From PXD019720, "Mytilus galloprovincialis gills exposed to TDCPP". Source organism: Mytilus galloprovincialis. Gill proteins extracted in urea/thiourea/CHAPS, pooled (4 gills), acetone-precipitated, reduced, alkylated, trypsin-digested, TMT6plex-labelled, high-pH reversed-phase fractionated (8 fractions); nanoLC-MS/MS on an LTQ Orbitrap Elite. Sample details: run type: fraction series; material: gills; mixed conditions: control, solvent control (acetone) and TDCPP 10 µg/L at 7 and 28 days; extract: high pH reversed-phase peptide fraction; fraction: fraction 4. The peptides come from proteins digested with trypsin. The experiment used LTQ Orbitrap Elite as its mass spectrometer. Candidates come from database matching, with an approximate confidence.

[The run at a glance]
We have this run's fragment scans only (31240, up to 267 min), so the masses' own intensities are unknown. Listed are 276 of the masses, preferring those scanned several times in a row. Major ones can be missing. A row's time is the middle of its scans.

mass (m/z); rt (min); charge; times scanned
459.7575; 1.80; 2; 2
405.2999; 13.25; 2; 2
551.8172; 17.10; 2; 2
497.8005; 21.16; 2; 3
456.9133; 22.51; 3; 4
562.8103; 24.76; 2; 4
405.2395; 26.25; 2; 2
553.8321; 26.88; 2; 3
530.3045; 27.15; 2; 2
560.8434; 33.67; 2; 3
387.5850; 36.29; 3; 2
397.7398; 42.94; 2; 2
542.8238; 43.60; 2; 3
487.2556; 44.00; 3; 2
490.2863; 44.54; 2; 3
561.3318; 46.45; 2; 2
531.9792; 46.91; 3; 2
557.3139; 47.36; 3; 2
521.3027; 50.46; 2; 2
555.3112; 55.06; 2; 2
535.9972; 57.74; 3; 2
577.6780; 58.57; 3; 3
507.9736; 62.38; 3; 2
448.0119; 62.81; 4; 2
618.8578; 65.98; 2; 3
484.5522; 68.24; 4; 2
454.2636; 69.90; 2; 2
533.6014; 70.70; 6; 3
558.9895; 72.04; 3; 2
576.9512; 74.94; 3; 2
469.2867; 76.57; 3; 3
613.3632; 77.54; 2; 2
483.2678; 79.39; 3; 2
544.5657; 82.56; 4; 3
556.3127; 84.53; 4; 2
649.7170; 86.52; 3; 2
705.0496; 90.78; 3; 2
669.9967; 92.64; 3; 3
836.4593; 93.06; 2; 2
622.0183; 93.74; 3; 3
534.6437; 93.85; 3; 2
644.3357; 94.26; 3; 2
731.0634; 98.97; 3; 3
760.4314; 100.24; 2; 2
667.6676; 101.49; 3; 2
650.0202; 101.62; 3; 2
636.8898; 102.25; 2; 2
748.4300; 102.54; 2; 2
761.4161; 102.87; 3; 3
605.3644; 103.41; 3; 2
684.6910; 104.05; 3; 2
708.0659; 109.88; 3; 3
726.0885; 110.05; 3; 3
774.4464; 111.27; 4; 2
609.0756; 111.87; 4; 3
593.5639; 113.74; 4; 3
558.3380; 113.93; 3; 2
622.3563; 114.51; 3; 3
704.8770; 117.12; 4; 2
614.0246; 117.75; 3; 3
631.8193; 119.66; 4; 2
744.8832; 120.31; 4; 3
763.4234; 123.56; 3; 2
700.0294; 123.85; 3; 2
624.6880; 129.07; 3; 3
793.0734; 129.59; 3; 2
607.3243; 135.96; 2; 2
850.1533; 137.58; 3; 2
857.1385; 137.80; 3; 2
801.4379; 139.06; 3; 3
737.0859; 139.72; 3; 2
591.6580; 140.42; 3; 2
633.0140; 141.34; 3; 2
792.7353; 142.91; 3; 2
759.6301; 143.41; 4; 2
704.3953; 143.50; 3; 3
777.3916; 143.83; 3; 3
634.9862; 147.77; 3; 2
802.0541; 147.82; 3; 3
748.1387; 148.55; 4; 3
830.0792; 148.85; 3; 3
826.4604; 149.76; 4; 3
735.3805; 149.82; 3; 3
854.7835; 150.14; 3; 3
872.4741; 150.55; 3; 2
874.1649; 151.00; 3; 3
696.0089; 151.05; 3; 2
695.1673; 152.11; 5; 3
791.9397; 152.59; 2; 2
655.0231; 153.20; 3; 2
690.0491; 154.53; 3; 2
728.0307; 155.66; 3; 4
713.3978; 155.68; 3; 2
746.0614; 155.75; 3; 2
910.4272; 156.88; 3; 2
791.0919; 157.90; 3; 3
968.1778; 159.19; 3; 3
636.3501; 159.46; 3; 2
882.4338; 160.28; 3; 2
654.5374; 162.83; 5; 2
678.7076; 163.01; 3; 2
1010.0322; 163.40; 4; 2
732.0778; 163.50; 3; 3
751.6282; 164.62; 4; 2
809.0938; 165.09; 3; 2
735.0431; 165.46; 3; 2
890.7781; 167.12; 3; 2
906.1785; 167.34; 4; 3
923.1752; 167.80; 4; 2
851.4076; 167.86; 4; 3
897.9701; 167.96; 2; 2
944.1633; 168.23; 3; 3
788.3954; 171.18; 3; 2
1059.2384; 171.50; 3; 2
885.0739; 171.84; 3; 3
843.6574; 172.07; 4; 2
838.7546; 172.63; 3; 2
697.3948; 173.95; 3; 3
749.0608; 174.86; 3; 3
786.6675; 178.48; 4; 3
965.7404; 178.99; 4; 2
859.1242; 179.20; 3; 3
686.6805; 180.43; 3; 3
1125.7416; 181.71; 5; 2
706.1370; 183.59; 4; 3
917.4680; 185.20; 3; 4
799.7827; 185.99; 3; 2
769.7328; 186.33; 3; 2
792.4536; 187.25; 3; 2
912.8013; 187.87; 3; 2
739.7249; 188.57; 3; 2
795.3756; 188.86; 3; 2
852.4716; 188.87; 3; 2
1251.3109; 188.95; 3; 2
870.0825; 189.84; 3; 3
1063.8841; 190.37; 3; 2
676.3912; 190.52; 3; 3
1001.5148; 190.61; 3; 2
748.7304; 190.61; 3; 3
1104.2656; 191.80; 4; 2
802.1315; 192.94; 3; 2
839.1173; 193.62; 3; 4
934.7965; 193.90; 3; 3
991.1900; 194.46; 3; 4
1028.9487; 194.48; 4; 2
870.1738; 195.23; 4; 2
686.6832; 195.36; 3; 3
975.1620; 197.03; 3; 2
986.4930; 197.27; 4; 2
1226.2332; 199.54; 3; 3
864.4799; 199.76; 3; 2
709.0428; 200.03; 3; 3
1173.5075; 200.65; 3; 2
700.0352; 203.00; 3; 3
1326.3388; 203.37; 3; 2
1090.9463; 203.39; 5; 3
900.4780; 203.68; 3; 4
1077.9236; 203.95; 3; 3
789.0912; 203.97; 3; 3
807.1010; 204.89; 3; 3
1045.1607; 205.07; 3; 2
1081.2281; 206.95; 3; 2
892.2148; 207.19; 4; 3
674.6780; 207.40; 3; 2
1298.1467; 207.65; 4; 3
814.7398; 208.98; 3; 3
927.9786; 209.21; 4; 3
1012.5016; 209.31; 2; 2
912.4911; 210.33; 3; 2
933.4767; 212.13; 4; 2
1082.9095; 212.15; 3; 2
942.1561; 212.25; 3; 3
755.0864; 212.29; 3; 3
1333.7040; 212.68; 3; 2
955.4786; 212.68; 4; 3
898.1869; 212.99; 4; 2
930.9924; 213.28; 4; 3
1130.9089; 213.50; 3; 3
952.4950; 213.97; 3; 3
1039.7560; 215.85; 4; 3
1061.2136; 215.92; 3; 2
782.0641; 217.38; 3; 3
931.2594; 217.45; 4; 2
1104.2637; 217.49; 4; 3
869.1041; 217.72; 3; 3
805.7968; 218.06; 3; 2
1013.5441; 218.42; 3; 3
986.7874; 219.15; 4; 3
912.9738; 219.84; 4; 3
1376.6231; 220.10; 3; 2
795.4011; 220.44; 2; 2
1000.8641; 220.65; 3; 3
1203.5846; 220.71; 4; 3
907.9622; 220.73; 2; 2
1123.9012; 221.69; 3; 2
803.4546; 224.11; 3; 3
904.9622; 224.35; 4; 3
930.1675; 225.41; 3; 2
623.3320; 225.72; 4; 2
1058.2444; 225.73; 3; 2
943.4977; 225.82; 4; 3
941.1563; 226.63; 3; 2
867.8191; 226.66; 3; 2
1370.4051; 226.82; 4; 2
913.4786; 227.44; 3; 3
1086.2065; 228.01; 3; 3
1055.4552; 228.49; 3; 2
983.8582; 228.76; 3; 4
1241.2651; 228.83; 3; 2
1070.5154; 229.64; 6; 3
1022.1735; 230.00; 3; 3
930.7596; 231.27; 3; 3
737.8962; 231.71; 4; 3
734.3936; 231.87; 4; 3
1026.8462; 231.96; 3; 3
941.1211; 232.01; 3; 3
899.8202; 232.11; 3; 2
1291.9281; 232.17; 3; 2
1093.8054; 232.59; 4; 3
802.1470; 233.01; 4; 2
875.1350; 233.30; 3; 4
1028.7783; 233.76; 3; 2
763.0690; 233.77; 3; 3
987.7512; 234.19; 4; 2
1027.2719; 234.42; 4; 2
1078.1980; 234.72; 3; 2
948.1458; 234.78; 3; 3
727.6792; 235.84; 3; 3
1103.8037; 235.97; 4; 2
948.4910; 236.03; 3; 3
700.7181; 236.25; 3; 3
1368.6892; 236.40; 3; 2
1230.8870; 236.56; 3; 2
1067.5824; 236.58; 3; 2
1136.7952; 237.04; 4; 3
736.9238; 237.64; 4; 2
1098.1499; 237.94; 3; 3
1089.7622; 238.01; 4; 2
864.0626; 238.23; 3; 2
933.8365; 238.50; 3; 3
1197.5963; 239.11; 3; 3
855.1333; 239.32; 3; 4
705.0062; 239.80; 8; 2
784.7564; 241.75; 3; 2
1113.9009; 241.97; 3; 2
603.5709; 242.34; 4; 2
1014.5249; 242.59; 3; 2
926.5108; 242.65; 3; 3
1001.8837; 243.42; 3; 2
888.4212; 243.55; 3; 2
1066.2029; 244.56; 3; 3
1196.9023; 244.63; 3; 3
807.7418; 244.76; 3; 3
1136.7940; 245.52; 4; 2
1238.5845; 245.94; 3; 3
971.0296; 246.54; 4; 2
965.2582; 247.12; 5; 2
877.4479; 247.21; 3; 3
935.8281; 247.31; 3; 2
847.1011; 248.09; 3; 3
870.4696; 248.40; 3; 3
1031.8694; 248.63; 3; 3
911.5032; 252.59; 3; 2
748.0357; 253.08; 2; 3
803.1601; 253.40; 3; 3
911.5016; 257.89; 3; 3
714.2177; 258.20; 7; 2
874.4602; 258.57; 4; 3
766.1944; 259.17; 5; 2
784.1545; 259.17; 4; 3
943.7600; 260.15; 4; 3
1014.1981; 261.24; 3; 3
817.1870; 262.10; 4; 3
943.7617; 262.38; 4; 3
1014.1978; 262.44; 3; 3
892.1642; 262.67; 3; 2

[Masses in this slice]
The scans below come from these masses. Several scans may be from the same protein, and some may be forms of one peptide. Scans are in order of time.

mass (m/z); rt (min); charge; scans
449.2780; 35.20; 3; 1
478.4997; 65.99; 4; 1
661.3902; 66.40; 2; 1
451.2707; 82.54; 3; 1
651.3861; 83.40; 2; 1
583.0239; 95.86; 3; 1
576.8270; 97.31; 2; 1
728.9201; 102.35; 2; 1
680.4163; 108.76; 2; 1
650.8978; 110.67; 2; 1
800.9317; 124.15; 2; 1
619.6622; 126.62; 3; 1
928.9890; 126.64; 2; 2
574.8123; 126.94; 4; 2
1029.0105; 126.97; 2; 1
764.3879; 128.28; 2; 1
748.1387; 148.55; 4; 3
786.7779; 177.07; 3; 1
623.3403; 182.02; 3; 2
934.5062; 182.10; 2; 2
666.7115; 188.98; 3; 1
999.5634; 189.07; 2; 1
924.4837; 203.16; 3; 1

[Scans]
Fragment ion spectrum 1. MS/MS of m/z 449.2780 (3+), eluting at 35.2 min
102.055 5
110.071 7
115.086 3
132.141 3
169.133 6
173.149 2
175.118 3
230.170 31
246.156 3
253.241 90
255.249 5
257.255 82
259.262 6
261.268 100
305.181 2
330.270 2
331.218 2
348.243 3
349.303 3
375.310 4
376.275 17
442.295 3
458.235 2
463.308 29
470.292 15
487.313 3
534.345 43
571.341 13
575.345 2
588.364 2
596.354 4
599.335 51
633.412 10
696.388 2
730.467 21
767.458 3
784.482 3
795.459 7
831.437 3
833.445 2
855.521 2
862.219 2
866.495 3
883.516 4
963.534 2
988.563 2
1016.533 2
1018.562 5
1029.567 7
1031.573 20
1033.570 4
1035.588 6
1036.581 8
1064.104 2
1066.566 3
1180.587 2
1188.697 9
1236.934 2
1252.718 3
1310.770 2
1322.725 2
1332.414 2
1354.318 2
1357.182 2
Rank 1: (tmt)-TREPVASK(tmt) (confident, 99%)
From: Septin 7 (MGAL_10B012631, A0A8B6EAT0)
Peaks accounted for: 102.055 [E immonium], 230.170 [cleaved tag], 331.218 [b1], 376.275 [y1], 463.308 [y2], 470.292 [b2-NH3], 487.313 [b2], 534.345 [y3], 588.364 [a3], 599.335 [b3-NH3], 633.412 [y4], 696.388 [b4-NH3], 730.467 [y5], 795.459 [b5-NH3], 855.521 [a6], 866.495 [b6-NH3], 883.516 [b6]

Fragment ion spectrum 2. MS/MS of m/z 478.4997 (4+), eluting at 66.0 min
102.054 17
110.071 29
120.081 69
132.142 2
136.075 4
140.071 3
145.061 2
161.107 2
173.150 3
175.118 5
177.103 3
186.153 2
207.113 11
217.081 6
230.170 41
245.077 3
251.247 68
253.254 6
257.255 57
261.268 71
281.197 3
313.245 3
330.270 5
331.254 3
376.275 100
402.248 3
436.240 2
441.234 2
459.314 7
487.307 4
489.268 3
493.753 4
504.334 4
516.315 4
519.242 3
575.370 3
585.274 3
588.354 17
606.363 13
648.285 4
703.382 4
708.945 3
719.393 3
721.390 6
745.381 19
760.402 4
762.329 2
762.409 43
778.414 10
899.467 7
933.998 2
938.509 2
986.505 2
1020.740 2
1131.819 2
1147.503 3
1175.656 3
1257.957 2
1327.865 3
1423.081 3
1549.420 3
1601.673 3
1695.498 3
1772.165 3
Rank 1: (tmt)-RFNDHSFGDETK(tmt) (confident, 99%)
From: K Homology domain-containing protein (MGAL_10B007732, A0A8B6CAW3)
Peaks accounted for: 102.054 [E immonium], 110.071 [H immonium], 120.081 [F immonium], 217.081 [int. DE-CO], 230.170 [cleaved tag], 245.077 [int. DE], 376.275 [y1], 441.234 [b5-H2O²⁺], 459.314 [y2-H2O], 493.753 [b6²⁺], 516.315 [b2-NH3], 588.354 [y3-H2O], 606.363 [y3], 703.382 [y4-H2O], 721.390 [y4], 745.381 [b4-NH3], 760.402 [y5-H2O], 762.409 [b4], 778.414 [y5], 899.467 [b5], 986.505 [b6]

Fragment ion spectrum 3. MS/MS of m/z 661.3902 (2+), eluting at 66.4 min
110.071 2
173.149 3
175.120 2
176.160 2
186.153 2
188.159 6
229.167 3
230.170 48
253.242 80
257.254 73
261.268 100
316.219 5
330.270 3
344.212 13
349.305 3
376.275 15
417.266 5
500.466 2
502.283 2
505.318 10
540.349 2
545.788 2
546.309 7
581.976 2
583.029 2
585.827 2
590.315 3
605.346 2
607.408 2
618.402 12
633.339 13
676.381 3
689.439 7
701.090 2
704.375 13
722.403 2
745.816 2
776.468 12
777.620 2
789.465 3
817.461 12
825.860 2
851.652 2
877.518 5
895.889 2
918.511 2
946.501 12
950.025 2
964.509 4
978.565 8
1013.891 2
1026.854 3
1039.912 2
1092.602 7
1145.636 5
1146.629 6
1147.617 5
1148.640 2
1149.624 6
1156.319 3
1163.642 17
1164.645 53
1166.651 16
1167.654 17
Rank 1: (tmt)-NTTSALEK(tmt) (confident, 99%)
From: Obg-like ATPase 1 (MGAL_10B076908, A0A8B6FBK7)
Peaks accounted for: 230.170 [cleaved tag], 316.219 [a1], 344.212 [b1], 376.275 [y1], 417.266 [a2], 505.318 [y2], 546.309 [b3], 605.346 [a4], 618.402 [y3], 633.339 [b4], 676.381 [a5], 689.439 [y4], 704.375 [b5], 776.468 [y5], 789.465 [a6], 817.461 [b6], 877.518 [y6], 918.511 [a7], 946.501 [b7], 978.565 [y7]

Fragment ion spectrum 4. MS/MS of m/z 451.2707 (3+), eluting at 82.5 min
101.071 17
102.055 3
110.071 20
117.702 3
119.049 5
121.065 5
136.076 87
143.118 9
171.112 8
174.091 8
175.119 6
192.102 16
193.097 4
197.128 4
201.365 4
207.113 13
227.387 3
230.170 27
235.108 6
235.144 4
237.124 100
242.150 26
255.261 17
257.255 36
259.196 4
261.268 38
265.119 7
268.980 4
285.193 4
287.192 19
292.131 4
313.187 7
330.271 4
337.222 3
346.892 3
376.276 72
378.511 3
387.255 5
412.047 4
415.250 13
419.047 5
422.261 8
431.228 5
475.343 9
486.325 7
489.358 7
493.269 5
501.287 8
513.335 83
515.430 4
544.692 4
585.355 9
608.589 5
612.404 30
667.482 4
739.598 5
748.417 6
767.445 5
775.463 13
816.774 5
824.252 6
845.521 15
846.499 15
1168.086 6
Rank 1: (tmt)-GQVAYEVK(tmt) (confident, 98%)
From: Heterogeneous nuclear ribonucleoprotein U-like protein 1 (MGAL_10B089237, A0A8B6GMB0)
Peaks accounted for: 101.071 [Q immonium], 102.055 [E immonium], 136.076 [Y immonium], 230.170 [cleaved tag], 259.196 [a1], 287.192 [b1], 376.276 [y1], 387.255 [a2], 415.250 [b2], 475.343 [y2], 486.325 [a3], 585.355 [b4], 748.417 [b5], 767.445 [y4]

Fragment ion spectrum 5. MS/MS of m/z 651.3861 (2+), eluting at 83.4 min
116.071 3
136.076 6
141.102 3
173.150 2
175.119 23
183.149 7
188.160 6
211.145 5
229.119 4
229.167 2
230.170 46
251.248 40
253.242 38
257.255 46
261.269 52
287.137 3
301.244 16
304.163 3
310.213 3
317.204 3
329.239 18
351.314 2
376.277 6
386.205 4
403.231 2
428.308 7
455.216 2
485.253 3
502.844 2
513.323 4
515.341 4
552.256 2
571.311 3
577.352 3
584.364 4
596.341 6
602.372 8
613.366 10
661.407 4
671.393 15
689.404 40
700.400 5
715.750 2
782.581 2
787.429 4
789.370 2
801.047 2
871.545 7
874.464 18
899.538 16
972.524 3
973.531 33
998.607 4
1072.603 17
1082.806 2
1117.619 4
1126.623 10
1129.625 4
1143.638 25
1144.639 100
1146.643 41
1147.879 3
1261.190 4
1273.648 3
Rank 1: (tmt)-VVSSSPIVER (confident, 99%)
From: Septin 7 (MGAL_10B012631, A0A8B6EAT0)
Peaks accounted for: 175.119 [y1], 230.170 [cleaved tag], 287.137 [y2-NH3], 301.244 [a1], 304.163 [y2], 310.213 [int. PIV], 329.239 [b1], 386.205 [y3-NH3], 403.231 [y3], 428.308 [b2], 515.341 [b3], 584.364 [b4-H2O], 596.341 [y5-NH3], 602.372 [b4], 613.366 [y5], 661.407 [a5], 671.393 [b5-H2O], 689.404 [b5], 700.400 [y6], 787.429 [y7], 871.545 [a7], 874.464 [y8], 899.538 [b7], 973.531 [y9], 998.607 [b8]

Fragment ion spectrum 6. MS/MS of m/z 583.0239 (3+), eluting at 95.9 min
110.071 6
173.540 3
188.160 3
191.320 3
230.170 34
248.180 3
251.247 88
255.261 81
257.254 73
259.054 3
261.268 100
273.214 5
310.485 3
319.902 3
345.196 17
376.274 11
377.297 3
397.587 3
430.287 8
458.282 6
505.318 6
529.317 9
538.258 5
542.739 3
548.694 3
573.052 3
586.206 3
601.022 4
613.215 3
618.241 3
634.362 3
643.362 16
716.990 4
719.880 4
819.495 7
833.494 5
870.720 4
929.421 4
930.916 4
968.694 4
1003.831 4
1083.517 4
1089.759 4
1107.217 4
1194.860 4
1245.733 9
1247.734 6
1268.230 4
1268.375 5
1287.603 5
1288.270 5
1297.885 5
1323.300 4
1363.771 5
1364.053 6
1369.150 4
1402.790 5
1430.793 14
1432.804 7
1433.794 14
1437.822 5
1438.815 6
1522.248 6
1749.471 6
Rank 1: (tmt)-DLANIK(tmt)EEK(tmt) (fairly confident, 90%)
From: K Homology domain-containing protein (MGAL_10B007732, A0A8B6CAW3)
Peaks accounted for: 230.170 [cleaved tag], 345.196 [b1], 376.274 [y1], 430.287 [a2], 458.282 [b2], 505.318 [y2], 529.317 [b3], 634.362 [y3], 643.362 [b4]

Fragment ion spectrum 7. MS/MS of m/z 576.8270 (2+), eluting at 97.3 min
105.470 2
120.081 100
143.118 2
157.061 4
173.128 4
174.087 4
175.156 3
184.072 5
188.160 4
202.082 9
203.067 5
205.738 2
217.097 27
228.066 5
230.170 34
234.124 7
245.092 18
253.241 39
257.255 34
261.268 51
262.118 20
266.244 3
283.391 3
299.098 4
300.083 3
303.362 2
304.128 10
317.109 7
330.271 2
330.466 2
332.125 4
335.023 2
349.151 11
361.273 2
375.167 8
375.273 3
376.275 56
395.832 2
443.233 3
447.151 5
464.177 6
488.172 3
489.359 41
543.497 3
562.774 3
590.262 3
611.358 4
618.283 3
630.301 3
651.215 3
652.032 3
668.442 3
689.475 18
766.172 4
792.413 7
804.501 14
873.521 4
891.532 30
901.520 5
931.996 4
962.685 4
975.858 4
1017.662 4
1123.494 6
Rank 1: FNSDLSLK(tmt) (confident, 98%)
From: Heterogeneous nuclear ribonucleoprotein U-like protein 1 (MGAL_10B089237, A0A8B6GMB0)
Peaks accounted for: 120.081 [F immonium], 174.087 [int. NS-CO], 184.072 [int. NS-H2O], 202.082 [int. NS], 203.067 [int. SD], 230.170 [cleaved tag], 234.124 [a2], 245.092 [b2-NH3], 262.118 [b2], 299.098 [int. NSD-H2O], 317.109 [int. NSD], 332.125 [b3-NH3], 349.151 [b3], 376.275 [y1], 447.151 [b4-NH3], 464.177 [b4], 489.359 [y2], 689.475 [y4], 804.501 [y5], 873.521 [y6-H2O], 891.532 [y6]

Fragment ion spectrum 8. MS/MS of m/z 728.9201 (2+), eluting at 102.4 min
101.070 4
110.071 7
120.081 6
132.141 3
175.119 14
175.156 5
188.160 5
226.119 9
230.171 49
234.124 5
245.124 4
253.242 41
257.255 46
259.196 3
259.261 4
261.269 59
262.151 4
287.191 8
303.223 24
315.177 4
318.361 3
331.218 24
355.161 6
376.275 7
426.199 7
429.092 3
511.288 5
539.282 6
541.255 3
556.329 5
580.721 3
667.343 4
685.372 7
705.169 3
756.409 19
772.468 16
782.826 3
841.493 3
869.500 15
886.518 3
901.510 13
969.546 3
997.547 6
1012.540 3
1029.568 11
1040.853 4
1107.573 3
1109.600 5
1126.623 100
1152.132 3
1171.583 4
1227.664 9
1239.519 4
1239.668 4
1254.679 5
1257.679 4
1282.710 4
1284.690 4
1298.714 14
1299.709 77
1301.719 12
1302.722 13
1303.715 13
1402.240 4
Rank 1: (tmt)-TPQEAIQVVSR (confident, 99%)
From: Glycogen synthase kinase 3 beta (MGAL_10B067063, A0A8B6CP94)
Peaks accounted for: 101.070 [Q immonium], 175.119 [y1], 230.171 [cleaved tag], 245.124 [y2-NH3], 262.151 [y2], 303.223 [a1], 331.218 [b1], 355.161 [int. PQE], 426.199 [int. PQEA], 539.282 [int. PQEAI], 556.329 [b3], 667.343 [int. PQEAIQ], 685.372 [b4], 756.409 [b5], 772.468 [y7], 841.493 [a6], 869.500 [b6], 901.510 [y8], 997.547 [b7], 1012.540 [y9-NH3], 1029.568 [y9], 1109.600 [y10-NH3], 1126.623 [y10], 1282.710 [b10]

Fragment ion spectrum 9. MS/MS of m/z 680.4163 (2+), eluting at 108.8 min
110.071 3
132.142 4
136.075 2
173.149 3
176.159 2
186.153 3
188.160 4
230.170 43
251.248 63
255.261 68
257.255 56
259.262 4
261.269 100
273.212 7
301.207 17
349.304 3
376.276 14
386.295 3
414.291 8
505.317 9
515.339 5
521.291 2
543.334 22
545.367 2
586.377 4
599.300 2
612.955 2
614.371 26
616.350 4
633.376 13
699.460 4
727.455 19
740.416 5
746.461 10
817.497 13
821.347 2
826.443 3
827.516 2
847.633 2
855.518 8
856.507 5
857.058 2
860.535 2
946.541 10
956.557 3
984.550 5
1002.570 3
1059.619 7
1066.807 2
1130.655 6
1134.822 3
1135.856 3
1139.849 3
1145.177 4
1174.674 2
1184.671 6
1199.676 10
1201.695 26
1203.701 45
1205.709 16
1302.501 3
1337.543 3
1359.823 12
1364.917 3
Rank 1: (tmt)-ALEALQEK(tmt) (confident, 99%)
From: K Homology domain-containing protein (MGAL_10B007732, A0A8B6CAW3)
Peaks accounted for: 230.170 [cleaved tag], 273.212 [a1], 301.207 [b1], 376.276 [y1], 386.295 [a2], 414.291 [b2], 505.317 [y2], 515.339 [a3], 543.334 [b3], 586.377 [a4], 614.371 [b4], 616.350 [y3-NH3], 633.376 [y3], 699.460 [a5], 727.455 [b5], 746.461 [y4], 817.497 [y5], 827.516 [a6], 855.518 [b6], 946.541 [y6], 956.557 [a7], 984.550 [b7], 1059.619 [y7], 1359.823 [p]

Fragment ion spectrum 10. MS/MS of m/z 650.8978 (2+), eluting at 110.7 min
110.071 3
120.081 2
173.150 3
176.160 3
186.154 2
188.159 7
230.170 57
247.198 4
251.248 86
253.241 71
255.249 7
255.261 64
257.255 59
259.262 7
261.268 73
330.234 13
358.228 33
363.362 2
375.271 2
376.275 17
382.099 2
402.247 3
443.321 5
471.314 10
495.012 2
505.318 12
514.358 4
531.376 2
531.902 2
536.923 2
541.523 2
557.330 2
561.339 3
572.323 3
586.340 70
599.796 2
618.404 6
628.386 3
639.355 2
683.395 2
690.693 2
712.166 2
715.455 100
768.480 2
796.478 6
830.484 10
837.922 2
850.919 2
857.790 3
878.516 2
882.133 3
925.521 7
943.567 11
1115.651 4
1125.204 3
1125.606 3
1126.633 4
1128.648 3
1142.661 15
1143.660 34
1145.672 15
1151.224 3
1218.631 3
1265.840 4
Rank 1: (tmt)-QLDPLEK(tmt) (confident, 99%)
From: Obg-like ATPase 1 (MGAL_10B076908, A0A8B6FBK7)
Peaks accounted for: 230.170 [cleaved tag], 330.234 [a1], 358.228 [b1], 376.275 [y1], 443.321 [a2], 471.314 [b2], 505.318 [y2], 586.340 [b3], 618.404 [y3], 683.395 [b4], 715.455 [y4], 768.480 [a5], 796.478 [b5], 830.484 [y5], 925.521 [b6], 943.567 [y6]

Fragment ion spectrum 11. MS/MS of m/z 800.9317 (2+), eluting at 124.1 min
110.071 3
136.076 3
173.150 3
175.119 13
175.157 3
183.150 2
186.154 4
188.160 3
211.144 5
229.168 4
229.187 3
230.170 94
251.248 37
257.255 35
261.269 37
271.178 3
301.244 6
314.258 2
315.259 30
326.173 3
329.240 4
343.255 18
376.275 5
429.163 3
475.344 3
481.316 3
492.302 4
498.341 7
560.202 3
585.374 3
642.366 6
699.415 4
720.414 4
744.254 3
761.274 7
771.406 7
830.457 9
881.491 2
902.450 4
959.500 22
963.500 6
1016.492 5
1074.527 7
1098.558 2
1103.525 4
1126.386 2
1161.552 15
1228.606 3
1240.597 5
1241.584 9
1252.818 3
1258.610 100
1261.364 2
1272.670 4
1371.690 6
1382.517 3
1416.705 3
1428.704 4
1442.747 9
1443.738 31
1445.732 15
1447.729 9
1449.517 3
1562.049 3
Rank 1: (tmt)-IPSDEMNSPIIR (confident, 99%)
From: K Homology domain-containing protein (MGAL_10B007732, A0A8B6CAW3)
Peaks accounted for: 175.119 [y1], 183.150 [int. PI-CO], 211.144 [int. PI], 230.170 [cleaved tag], 271.178 [y2-NH3], 315.259 [a1], 343.255 [b1], 429.163 [int. PSDE], 481.316 [y4-NH3], 498.341 [y4], 560.202 [int. PSDEM], 585.374 [y5], 642.366 [b4], 699.415 [y6], 771.406 [b5], 830.457 [y7], 902.450 [b6], 959.500 [y8], 1016.492 [b7], 1074.527 [y9], 1103.525 [b8], 1161.552 [y10], 1240.597 [y11-H2O], 1241.584 [y11-NH3], 1258.610 [y11]

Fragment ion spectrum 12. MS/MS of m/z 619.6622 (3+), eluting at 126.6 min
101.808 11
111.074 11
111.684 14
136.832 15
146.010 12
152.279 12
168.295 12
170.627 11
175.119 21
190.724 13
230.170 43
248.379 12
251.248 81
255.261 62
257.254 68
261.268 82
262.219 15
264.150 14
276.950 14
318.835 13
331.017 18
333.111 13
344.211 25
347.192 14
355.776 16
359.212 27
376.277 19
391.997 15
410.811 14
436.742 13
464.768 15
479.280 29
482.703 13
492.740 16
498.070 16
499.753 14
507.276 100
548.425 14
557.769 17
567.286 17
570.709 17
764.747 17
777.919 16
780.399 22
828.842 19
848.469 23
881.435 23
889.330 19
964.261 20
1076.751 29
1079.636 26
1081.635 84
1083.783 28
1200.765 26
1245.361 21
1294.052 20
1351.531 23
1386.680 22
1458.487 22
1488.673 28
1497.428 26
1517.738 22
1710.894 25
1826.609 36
Rank 1: (tmt)-NYILDQTNVYASAR (confident, 99%)
From: Heterogeneous nuclear ribonucleoprotein U-like protein 1 (MGAL_10B089237, A0A8B6GMB0)
Peaks accounted for: 175.119 [y1], 230.170 [cleaved tag], 344.211 [b1], 479.280 [a2], 507.276 [b2], 567.286 [y5], 780.399 [y7], 848.469 [b5], 881.435 [y8]

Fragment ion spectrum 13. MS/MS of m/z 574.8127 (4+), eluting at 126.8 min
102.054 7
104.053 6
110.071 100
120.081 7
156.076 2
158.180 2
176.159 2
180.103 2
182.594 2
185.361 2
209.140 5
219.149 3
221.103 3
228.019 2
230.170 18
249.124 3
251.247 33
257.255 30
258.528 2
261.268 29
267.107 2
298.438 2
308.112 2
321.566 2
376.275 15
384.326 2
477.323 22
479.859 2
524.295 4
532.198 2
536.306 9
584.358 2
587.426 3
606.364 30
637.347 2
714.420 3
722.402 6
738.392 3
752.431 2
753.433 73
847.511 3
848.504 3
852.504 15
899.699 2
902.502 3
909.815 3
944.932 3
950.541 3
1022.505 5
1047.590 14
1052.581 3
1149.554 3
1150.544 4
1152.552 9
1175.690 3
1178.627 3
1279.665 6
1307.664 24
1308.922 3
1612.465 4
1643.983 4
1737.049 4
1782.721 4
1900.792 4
Rank 1: (tmt)-K(tmt)MEAEMEHVFETK(tmt) (confident, 99%)
From: Septin 7 (MGAL_10B012631, A0A8B6EAT0)
Peaks accounted for: 102.054 [E immonium], 104.053 [M immonium], 110.071 [H immonium], 120.081 [F immonium], 230.170 [cleaved tag], 267.107 [int. EH], 376.275 [y1], 477.323 [y2], 524.295 [b5²⁺], 587.426 [b1], 606.364 [y3], 753.433 [y4], 847.511 [b3], 852.504 [y5], 1047.590 [b5], 1178.627 [b6], 1307.664 [b7]

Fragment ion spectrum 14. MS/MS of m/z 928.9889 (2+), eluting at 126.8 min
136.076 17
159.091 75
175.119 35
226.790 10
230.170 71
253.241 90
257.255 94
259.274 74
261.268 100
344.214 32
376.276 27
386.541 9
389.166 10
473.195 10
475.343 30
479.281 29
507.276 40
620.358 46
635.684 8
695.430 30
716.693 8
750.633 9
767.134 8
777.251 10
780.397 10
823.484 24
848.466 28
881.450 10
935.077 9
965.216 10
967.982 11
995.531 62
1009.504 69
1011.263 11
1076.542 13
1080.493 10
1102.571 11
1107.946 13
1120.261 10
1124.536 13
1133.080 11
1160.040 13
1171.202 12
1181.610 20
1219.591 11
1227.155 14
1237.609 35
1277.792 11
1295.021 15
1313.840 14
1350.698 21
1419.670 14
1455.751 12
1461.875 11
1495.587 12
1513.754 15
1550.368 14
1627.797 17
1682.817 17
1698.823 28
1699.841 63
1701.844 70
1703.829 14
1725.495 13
Same neutral mass as scan 12, in a different charge state and at about the same time. The peaks in common include that scan's b1, b2, b5, y1, y7 and y8.
Rank 1: (tmt)-NYILDQTNVYASAR (confident, 99%)
From: Heterogeneous nuclear ribonucleoprotein U-like protein 1 (MGAL_10B089237, A0A8B6GMB0)
Peaks accounted for: 136.076 [Y immonium], 175.119 [y1], 230.170 [cleaved tag], 344.214 [b1], 479.281 [a2], 507.276 [b2], 620.358 [b3], 780.397 [y7], 848.466 [b5], 881.450 [y8], 1009.504 [y9], 1124.536 [y10], 1219.591 [y11-H2O], 1237.609 [y11], 1350.698 [y12], 1513.754 [y13]

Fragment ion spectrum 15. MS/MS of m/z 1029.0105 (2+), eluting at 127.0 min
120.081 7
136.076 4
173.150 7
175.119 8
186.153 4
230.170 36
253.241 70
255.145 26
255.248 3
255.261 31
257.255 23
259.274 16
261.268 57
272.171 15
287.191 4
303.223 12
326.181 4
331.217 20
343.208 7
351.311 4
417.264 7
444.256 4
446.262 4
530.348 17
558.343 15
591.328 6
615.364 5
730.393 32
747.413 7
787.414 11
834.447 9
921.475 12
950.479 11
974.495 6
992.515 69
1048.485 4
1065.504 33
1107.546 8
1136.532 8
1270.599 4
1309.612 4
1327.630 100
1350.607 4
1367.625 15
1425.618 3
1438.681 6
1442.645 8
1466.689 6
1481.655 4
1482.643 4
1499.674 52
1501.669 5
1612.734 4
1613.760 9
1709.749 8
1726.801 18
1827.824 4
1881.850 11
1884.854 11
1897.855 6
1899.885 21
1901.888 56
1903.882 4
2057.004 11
Rank 1: (tmt)-TNIGDGYDASSGVFTAPR (confident, 99%)
From: Putative C1q domain containing protein MgC1q11 (MgC1q11, F0V448)
Peaks accounted for: 120.081 [F immonium], 136.076 [Y immonium], 175.119 [y1], 230.170 [cleaved tag], 255.145 [y2-NH3], 272.171 [y2], 303.223 [a1], 326.181 [y3-NH3], 331.217 [b1], 343.208 [y3], 417.264 [a2], 444.256 [y4], 530.348 [a3], 558.343 [b3], 591.328 [y5], 615.364 [b4], 730.393 [b5], 747.413 [y7], 787.414 [b6], 834.447 [y8], 921.475 [y9], 950.479 [b7], 974.495 [y10-H2O], 992.515 [y10], 1048.485 [b8-NH3], 1065.504 [b8], 1107.546 [y11], 1136.532 [b9], 1270.599 [y12], 1309.612 [y13-H2O], 1327.630 [y13], 1350.607 [b12-NH3], 1367.625 [b12], 1425.618 [y14-NH3], 1442.645 [y14], 1466.689 [b13], 1481.655 [y15-H2O], 1482.643 [y15-NH3], 1499.674 [y15], 1613.760 [b14], 1726.801 [y17], 2057.004 [p]

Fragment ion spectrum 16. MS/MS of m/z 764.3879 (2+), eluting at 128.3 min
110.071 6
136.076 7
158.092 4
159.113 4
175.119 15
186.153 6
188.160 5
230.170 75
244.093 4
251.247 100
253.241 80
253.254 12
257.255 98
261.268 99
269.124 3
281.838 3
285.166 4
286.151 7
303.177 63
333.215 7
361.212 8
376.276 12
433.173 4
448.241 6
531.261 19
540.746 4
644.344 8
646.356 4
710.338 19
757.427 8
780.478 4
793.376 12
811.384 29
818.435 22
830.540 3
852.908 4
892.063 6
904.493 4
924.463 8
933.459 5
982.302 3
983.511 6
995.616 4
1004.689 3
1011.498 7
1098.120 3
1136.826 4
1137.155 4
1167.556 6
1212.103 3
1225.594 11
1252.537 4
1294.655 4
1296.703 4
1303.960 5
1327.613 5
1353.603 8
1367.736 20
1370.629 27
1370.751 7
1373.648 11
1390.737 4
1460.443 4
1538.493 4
Rank 1: (tmt)-MSFDTISVDQR (confident, 99%)
From: K Homology domain-containing protein (MGAL_10B007732, A0A8B6CAW3)
Peaks accounted for: 158.092 [y1-NH3], 175.119 [y1], 230.170 [cleaved tag], 285.166 [y2-H2O], 286.151 [y2-NH3], 303.177 [y2], 333.215 [a1], 361.212 [b1], 448.241 [b2], 710.338 [b4], 793.376 [b5-H2O], 811.384 [b5], 818.435 [y7], 924.463 [b6], 933.459 [y8], 1011.498 [b7], 1167.556 [y10], 1225.594 [b9]

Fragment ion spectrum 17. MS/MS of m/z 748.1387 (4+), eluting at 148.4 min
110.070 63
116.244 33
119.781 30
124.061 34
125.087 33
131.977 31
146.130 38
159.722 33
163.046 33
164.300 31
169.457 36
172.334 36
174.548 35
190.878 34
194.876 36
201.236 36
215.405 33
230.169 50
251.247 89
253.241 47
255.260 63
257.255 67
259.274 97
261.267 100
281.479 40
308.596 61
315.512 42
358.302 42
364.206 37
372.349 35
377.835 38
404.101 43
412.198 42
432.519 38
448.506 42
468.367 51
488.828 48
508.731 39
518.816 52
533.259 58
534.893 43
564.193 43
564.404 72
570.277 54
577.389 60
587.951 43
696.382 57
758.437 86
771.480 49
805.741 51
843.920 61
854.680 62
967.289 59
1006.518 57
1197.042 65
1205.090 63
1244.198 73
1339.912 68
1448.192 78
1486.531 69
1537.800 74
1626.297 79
Rank 1: unknown

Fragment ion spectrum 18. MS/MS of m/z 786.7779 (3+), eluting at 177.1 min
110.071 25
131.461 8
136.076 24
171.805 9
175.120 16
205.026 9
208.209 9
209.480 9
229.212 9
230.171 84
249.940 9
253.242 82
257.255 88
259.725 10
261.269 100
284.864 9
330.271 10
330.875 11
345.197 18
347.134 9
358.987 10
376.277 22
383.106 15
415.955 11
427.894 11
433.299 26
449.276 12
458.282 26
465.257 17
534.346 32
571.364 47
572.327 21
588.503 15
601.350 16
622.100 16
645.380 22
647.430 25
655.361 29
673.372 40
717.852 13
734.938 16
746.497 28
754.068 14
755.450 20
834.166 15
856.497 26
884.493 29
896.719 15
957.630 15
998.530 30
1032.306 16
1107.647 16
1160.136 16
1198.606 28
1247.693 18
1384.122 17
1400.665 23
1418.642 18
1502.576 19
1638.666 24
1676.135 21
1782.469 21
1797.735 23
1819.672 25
Rank 1: (tmt)-IDLPSENAESDVIVITGK(tmt) (confident, 98%)
From: K Homology domain-containing protein (MGAL_10B007732, A0A8B6CAW3)
Peaks accounted for: 230.171 [cleaved tag], 376.277 [y1], 433.299 [y2], 458.282 [b2], 534.346 [y3], 571.364 [b3], 645.380 [y10²⁺], 647.430 [y4], 746.497 [y5], 755.450 [b5], 856.497 [a6], 884.493 [b6], 998.530 [b7], 1198.606 [b9], 1400.665 [b11]

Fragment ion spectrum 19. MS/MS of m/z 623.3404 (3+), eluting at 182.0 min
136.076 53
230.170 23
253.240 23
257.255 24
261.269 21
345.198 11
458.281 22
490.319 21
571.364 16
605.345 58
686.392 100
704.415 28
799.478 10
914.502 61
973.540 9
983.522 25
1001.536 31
Rank 1: (tmt)-DLLDLDSYVDNK(tmt) (confident, 99%)
From: Putative C1q domain containing protein MgC1q2 (MgC1q2, F0V439)
Peaks accounted for: 136.076 [Y immonium], 230.170 [cleaved tag], 345.198 [b1], 458.281 [b2], 490.319 [y2], 571.364 [b3], 605.345 [y3], 686.392 [b4], 704.415 [y4], 799.478 [b5], 914.502 [b6], 973.540 [a7], 983.522 [b7-H2O], 1001.536 [b7]

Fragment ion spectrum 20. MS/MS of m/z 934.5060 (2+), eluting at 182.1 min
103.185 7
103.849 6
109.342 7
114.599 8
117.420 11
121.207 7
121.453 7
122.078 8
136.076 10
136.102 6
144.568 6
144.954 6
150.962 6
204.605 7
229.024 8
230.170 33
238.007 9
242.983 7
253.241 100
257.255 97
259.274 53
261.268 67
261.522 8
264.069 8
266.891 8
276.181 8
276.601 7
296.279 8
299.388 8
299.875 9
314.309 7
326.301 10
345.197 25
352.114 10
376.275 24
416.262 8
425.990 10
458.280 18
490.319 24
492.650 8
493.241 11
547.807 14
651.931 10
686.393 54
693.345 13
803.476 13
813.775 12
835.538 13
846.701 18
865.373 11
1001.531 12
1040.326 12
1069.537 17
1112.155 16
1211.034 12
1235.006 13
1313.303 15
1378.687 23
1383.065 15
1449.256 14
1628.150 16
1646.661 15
The same neutral mass as scan 19, at another charge and at about the same time. Recurring here: that scan's b1, b2, b4, b7 and y2.
Rank 1: (tmt)-DLLDLDSYVDNK(tmt) (confident, 99%)
From: Putative C1q domain containing protein MgC1q2 (MgC1q2, F0V439)
Peaks accounted for: 136.076 [Y immonium], 230.170 [cleaved tag], 345.197 [b1], 376.275 [y1], 458.280 [b2], 490.319 [y2], 686.393 [b4], 1001.531 [b7], 1069.537 [y7], 1378.687 [b10]

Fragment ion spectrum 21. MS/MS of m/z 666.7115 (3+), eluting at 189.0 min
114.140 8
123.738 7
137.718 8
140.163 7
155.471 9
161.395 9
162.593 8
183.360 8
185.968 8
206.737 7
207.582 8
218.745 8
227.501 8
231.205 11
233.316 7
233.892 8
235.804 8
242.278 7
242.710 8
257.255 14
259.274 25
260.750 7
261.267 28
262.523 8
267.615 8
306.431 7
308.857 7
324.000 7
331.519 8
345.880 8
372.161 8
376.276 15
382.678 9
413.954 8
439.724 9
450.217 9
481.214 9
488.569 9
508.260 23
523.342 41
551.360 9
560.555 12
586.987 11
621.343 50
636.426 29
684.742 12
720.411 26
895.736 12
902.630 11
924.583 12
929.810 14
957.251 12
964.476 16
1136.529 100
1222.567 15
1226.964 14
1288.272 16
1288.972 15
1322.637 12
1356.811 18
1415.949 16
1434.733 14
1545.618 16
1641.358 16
Rank 1: (tmt)-DYIVEDGDIILFK(tmt) (confident, 99%)
From: Obg-like ATPase 1 (MGAL_10B076908, A0A8B6FBK7)
Peaks accounted for: 376.276 [y1], 508.260 [b2], 523.342 [y2], 621.343 [b3], 636.426 [y3], 720.411 [b4], 964.476 [b6], 1136.529 [b8]

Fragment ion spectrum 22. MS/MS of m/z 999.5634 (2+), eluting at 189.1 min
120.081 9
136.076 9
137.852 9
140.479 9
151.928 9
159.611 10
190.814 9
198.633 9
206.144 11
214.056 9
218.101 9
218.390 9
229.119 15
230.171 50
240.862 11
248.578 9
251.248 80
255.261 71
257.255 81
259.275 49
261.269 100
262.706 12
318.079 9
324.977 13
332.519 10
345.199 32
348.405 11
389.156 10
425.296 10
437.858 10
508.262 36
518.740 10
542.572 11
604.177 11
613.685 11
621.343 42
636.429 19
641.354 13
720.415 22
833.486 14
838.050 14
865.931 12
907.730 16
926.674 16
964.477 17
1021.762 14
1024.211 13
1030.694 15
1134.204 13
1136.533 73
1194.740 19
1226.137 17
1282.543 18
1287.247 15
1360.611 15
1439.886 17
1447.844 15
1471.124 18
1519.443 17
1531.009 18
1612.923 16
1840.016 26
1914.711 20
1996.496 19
The same neutral mass as scan 21, in a different charge state and at about the same time. Shared peaks include that scan's b2, b3, b4, b6, b8 and y3.
Rank 1: (tmt)-DYIVEDGDIILFK(tmt) (confident, 99%)
From: Obg-like ATPase 1 (MGAL_10B076908, A0A8B6FBK7)
Peaks accounted for: 120.081 [F immonium], 136.076 [Y immonium], 230.171 [cleaved tag], 345.199 [b1], 508.262 [b2], 621.343 [b3], 636.429 [y3], 720.415 [b4], 964.477 [b6], 1136.533 [b8]

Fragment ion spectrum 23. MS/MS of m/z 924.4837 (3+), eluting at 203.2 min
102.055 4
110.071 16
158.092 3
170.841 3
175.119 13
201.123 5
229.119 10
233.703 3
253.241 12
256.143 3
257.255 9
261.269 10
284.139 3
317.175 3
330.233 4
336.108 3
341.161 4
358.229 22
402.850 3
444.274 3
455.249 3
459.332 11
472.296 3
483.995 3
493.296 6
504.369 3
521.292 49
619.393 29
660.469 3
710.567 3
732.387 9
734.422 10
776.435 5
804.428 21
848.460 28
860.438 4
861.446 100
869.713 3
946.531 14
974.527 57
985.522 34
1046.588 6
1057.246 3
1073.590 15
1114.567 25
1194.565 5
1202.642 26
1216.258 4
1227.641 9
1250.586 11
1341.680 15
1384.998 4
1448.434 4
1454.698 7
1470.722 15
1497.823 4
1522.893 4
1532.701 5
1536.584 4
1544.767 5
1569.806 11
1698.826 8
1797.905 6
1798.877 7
Rank 1: (tmt)-QYPWGIVEVENLEHNDFIALR (confident, 99%)
From: Septin 7 (MGAL_10B012631, A0A8B6EAT0)
Peaks accounted for: 102.055 [E immonium], 110.071 [H immonium], 158.092 [y1-NH3], 175.119 [y1], 201.123 [int. VE-CO], 229.119 [int. VE], 256.143 [int. PW-CO], 284.139 [int. PW], 330.233 [a1], 341.161 [int. PWG], 358.229 [b1], 493.296 [a2], 521.292 [b2], 619.393 [y5], 734.422 [y6], 804.428 [b4], 848.460 [y7], 861.446 [b5], 946.531 [a6], 974.527 [b6], 985.522 [y8], 1073.590 [b7], 1114.567 [y9], 1202.642 [b8], 1227.641 [y10], 1341.680 [y11], 1470.722 [y12], 1544.767 [b11], 1569.806 [y13], 1698.826 [y14], 1797.905 [y15]

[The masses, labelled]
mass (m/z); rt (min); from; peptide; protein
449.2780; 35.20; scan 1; (tmt)-TREPVASK(tmt); Septin 7 (A0A8B6EAT0)
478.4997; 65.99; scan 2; (tmt)-RFNDHSFGDETK(tmt); K Homology domain-containing protein (A0A8B6CAW3)
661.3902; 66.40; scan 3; (tmt)-NTTSALEK(tmt); Obg-like ATPase 1 (A0A8B6FBK7)
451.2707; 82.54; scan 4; (tmt)-GQVAYEVK(tmt); Heterogeneous nuclear ribonucleoprotein U-like protein 1 (A0A8B6GMB0)
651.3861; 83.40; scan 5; (tmt)-VVSSSPIVER; Septin 7 (A0A8B6EAT0)
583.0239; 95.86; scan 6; (tmt)-DLANIK(tmt)EEK(tmt); K Homology domain-containing protein (A0A8B6CAW3)
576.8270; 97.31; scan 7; FNSDLSLK(tmt); Heterogeneous nuclear ribonucleoprotein U-like protein 1 (A0A8B6GMB0)
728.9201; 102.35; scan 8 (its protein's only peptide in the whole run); (tmt)-TPQEAIQVVSR; Glycogen synthase kinase 3 beta (A0A8B6CP94) (rests on one peptide)
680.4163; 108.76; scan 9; (tmt)-ALEALQEK(tmt); K Homology domain-containing protein (A0A8B6CAW3)
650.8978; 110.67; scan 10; (tmt)-QLDPLEK(tmt); Obg-like ATPase 1 (A0A8B6FBK7)
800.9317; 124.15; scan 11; (tmt)-IPSDEMNSPIIR; K Homology domain-containing protein (A0A8B6CAW3)
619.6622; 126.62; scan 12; (tmt)-NYILDQTNVYASAR; Heterogeneous nuclear ribonucleoprotein U-like protein 1 (A0A8B6GMB0)
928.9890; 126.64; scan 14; (tmt)-NYILDQTNVYASAR; Heterogeneous nuclear ribonucleoprotein U-like protein 1 (A0A8B6GMB0)
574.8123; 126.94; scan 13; (tmt)-K(tmt)MEAEMEHVFETK(tmt); Septin 7 (A0A8B6EAT0)
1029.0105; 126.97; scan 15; (tmt)-TNIGDGYDASSGVFTAPR; MgC1q11
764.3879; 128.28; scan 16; (tmt)-MSFDTISVDQR; K Homology domain-containing protein (A0A8B6CAW3)
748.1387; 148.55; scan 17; no label; -
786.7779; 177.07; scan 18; (tmt)-IDLPSENAESDVIVITGK(tmt); K Homology domain-containing protein (A0A8B6CAW3)
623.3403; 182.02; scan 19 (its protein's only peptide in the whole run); (tmt)-DLLDLDSYVDNK(tmt); MgC1q2 (rests on one peptide)
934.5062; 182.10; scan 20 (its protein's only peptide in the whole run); (tmt)-DLLDLDSYVDNK(tmt); MgC1q2 (rests on one peptide)
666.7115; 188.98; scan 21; (tmt)-DYIVEDGDIILFK(tmt); Obg-like ATPase 1 (A0A8B6FBK7)
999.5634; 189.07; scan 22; (tmt)-DYIVEDGDIILFK(tmt); Obg-like ATPase 1 (A0A8B6FBK7)
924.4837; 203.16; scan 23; (tmt)-QYPWGIVEVENLEHNDFIALR; Septin 7 (A0A8B6EAT0)

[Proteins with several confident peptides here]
- Scans 1, 5, 13 and 23: 4 peptides of Septin 7 (MGAL_10B012631, A0A8B6EAT0). These scans cover residues 48-57, 142-149, 412-432 and 496-508 of its 587 residues.
- Scans 2, 6, 9, 11, 16 and 18: 6 peptides of K Homology domain-containing protein (MGAL_10B007732, A0A8B6CAW3). These scans cover residues 78-89, 425-435, 461-472, 605-622, 639-647 and 1028-1035 of its 1268 residues.
- Scans 3, 10, 21 and 22: 3 peptides of Obg-like ATPase 1 (MGAL_10B076908, A0A8B6FBK7). These scans cover residues 129-135, 251-258 and 338-350 of its 362 residues.
- Scans 4, 7, 12 and 14: 3 peptides of Heterogeneous nuclear ribonucleoprotein U-like protein 1 (MGAL_10B089237, A0A8B6GMB0). These scans cover residues 240-247, 279-286 and 502-515 of its 823 residues.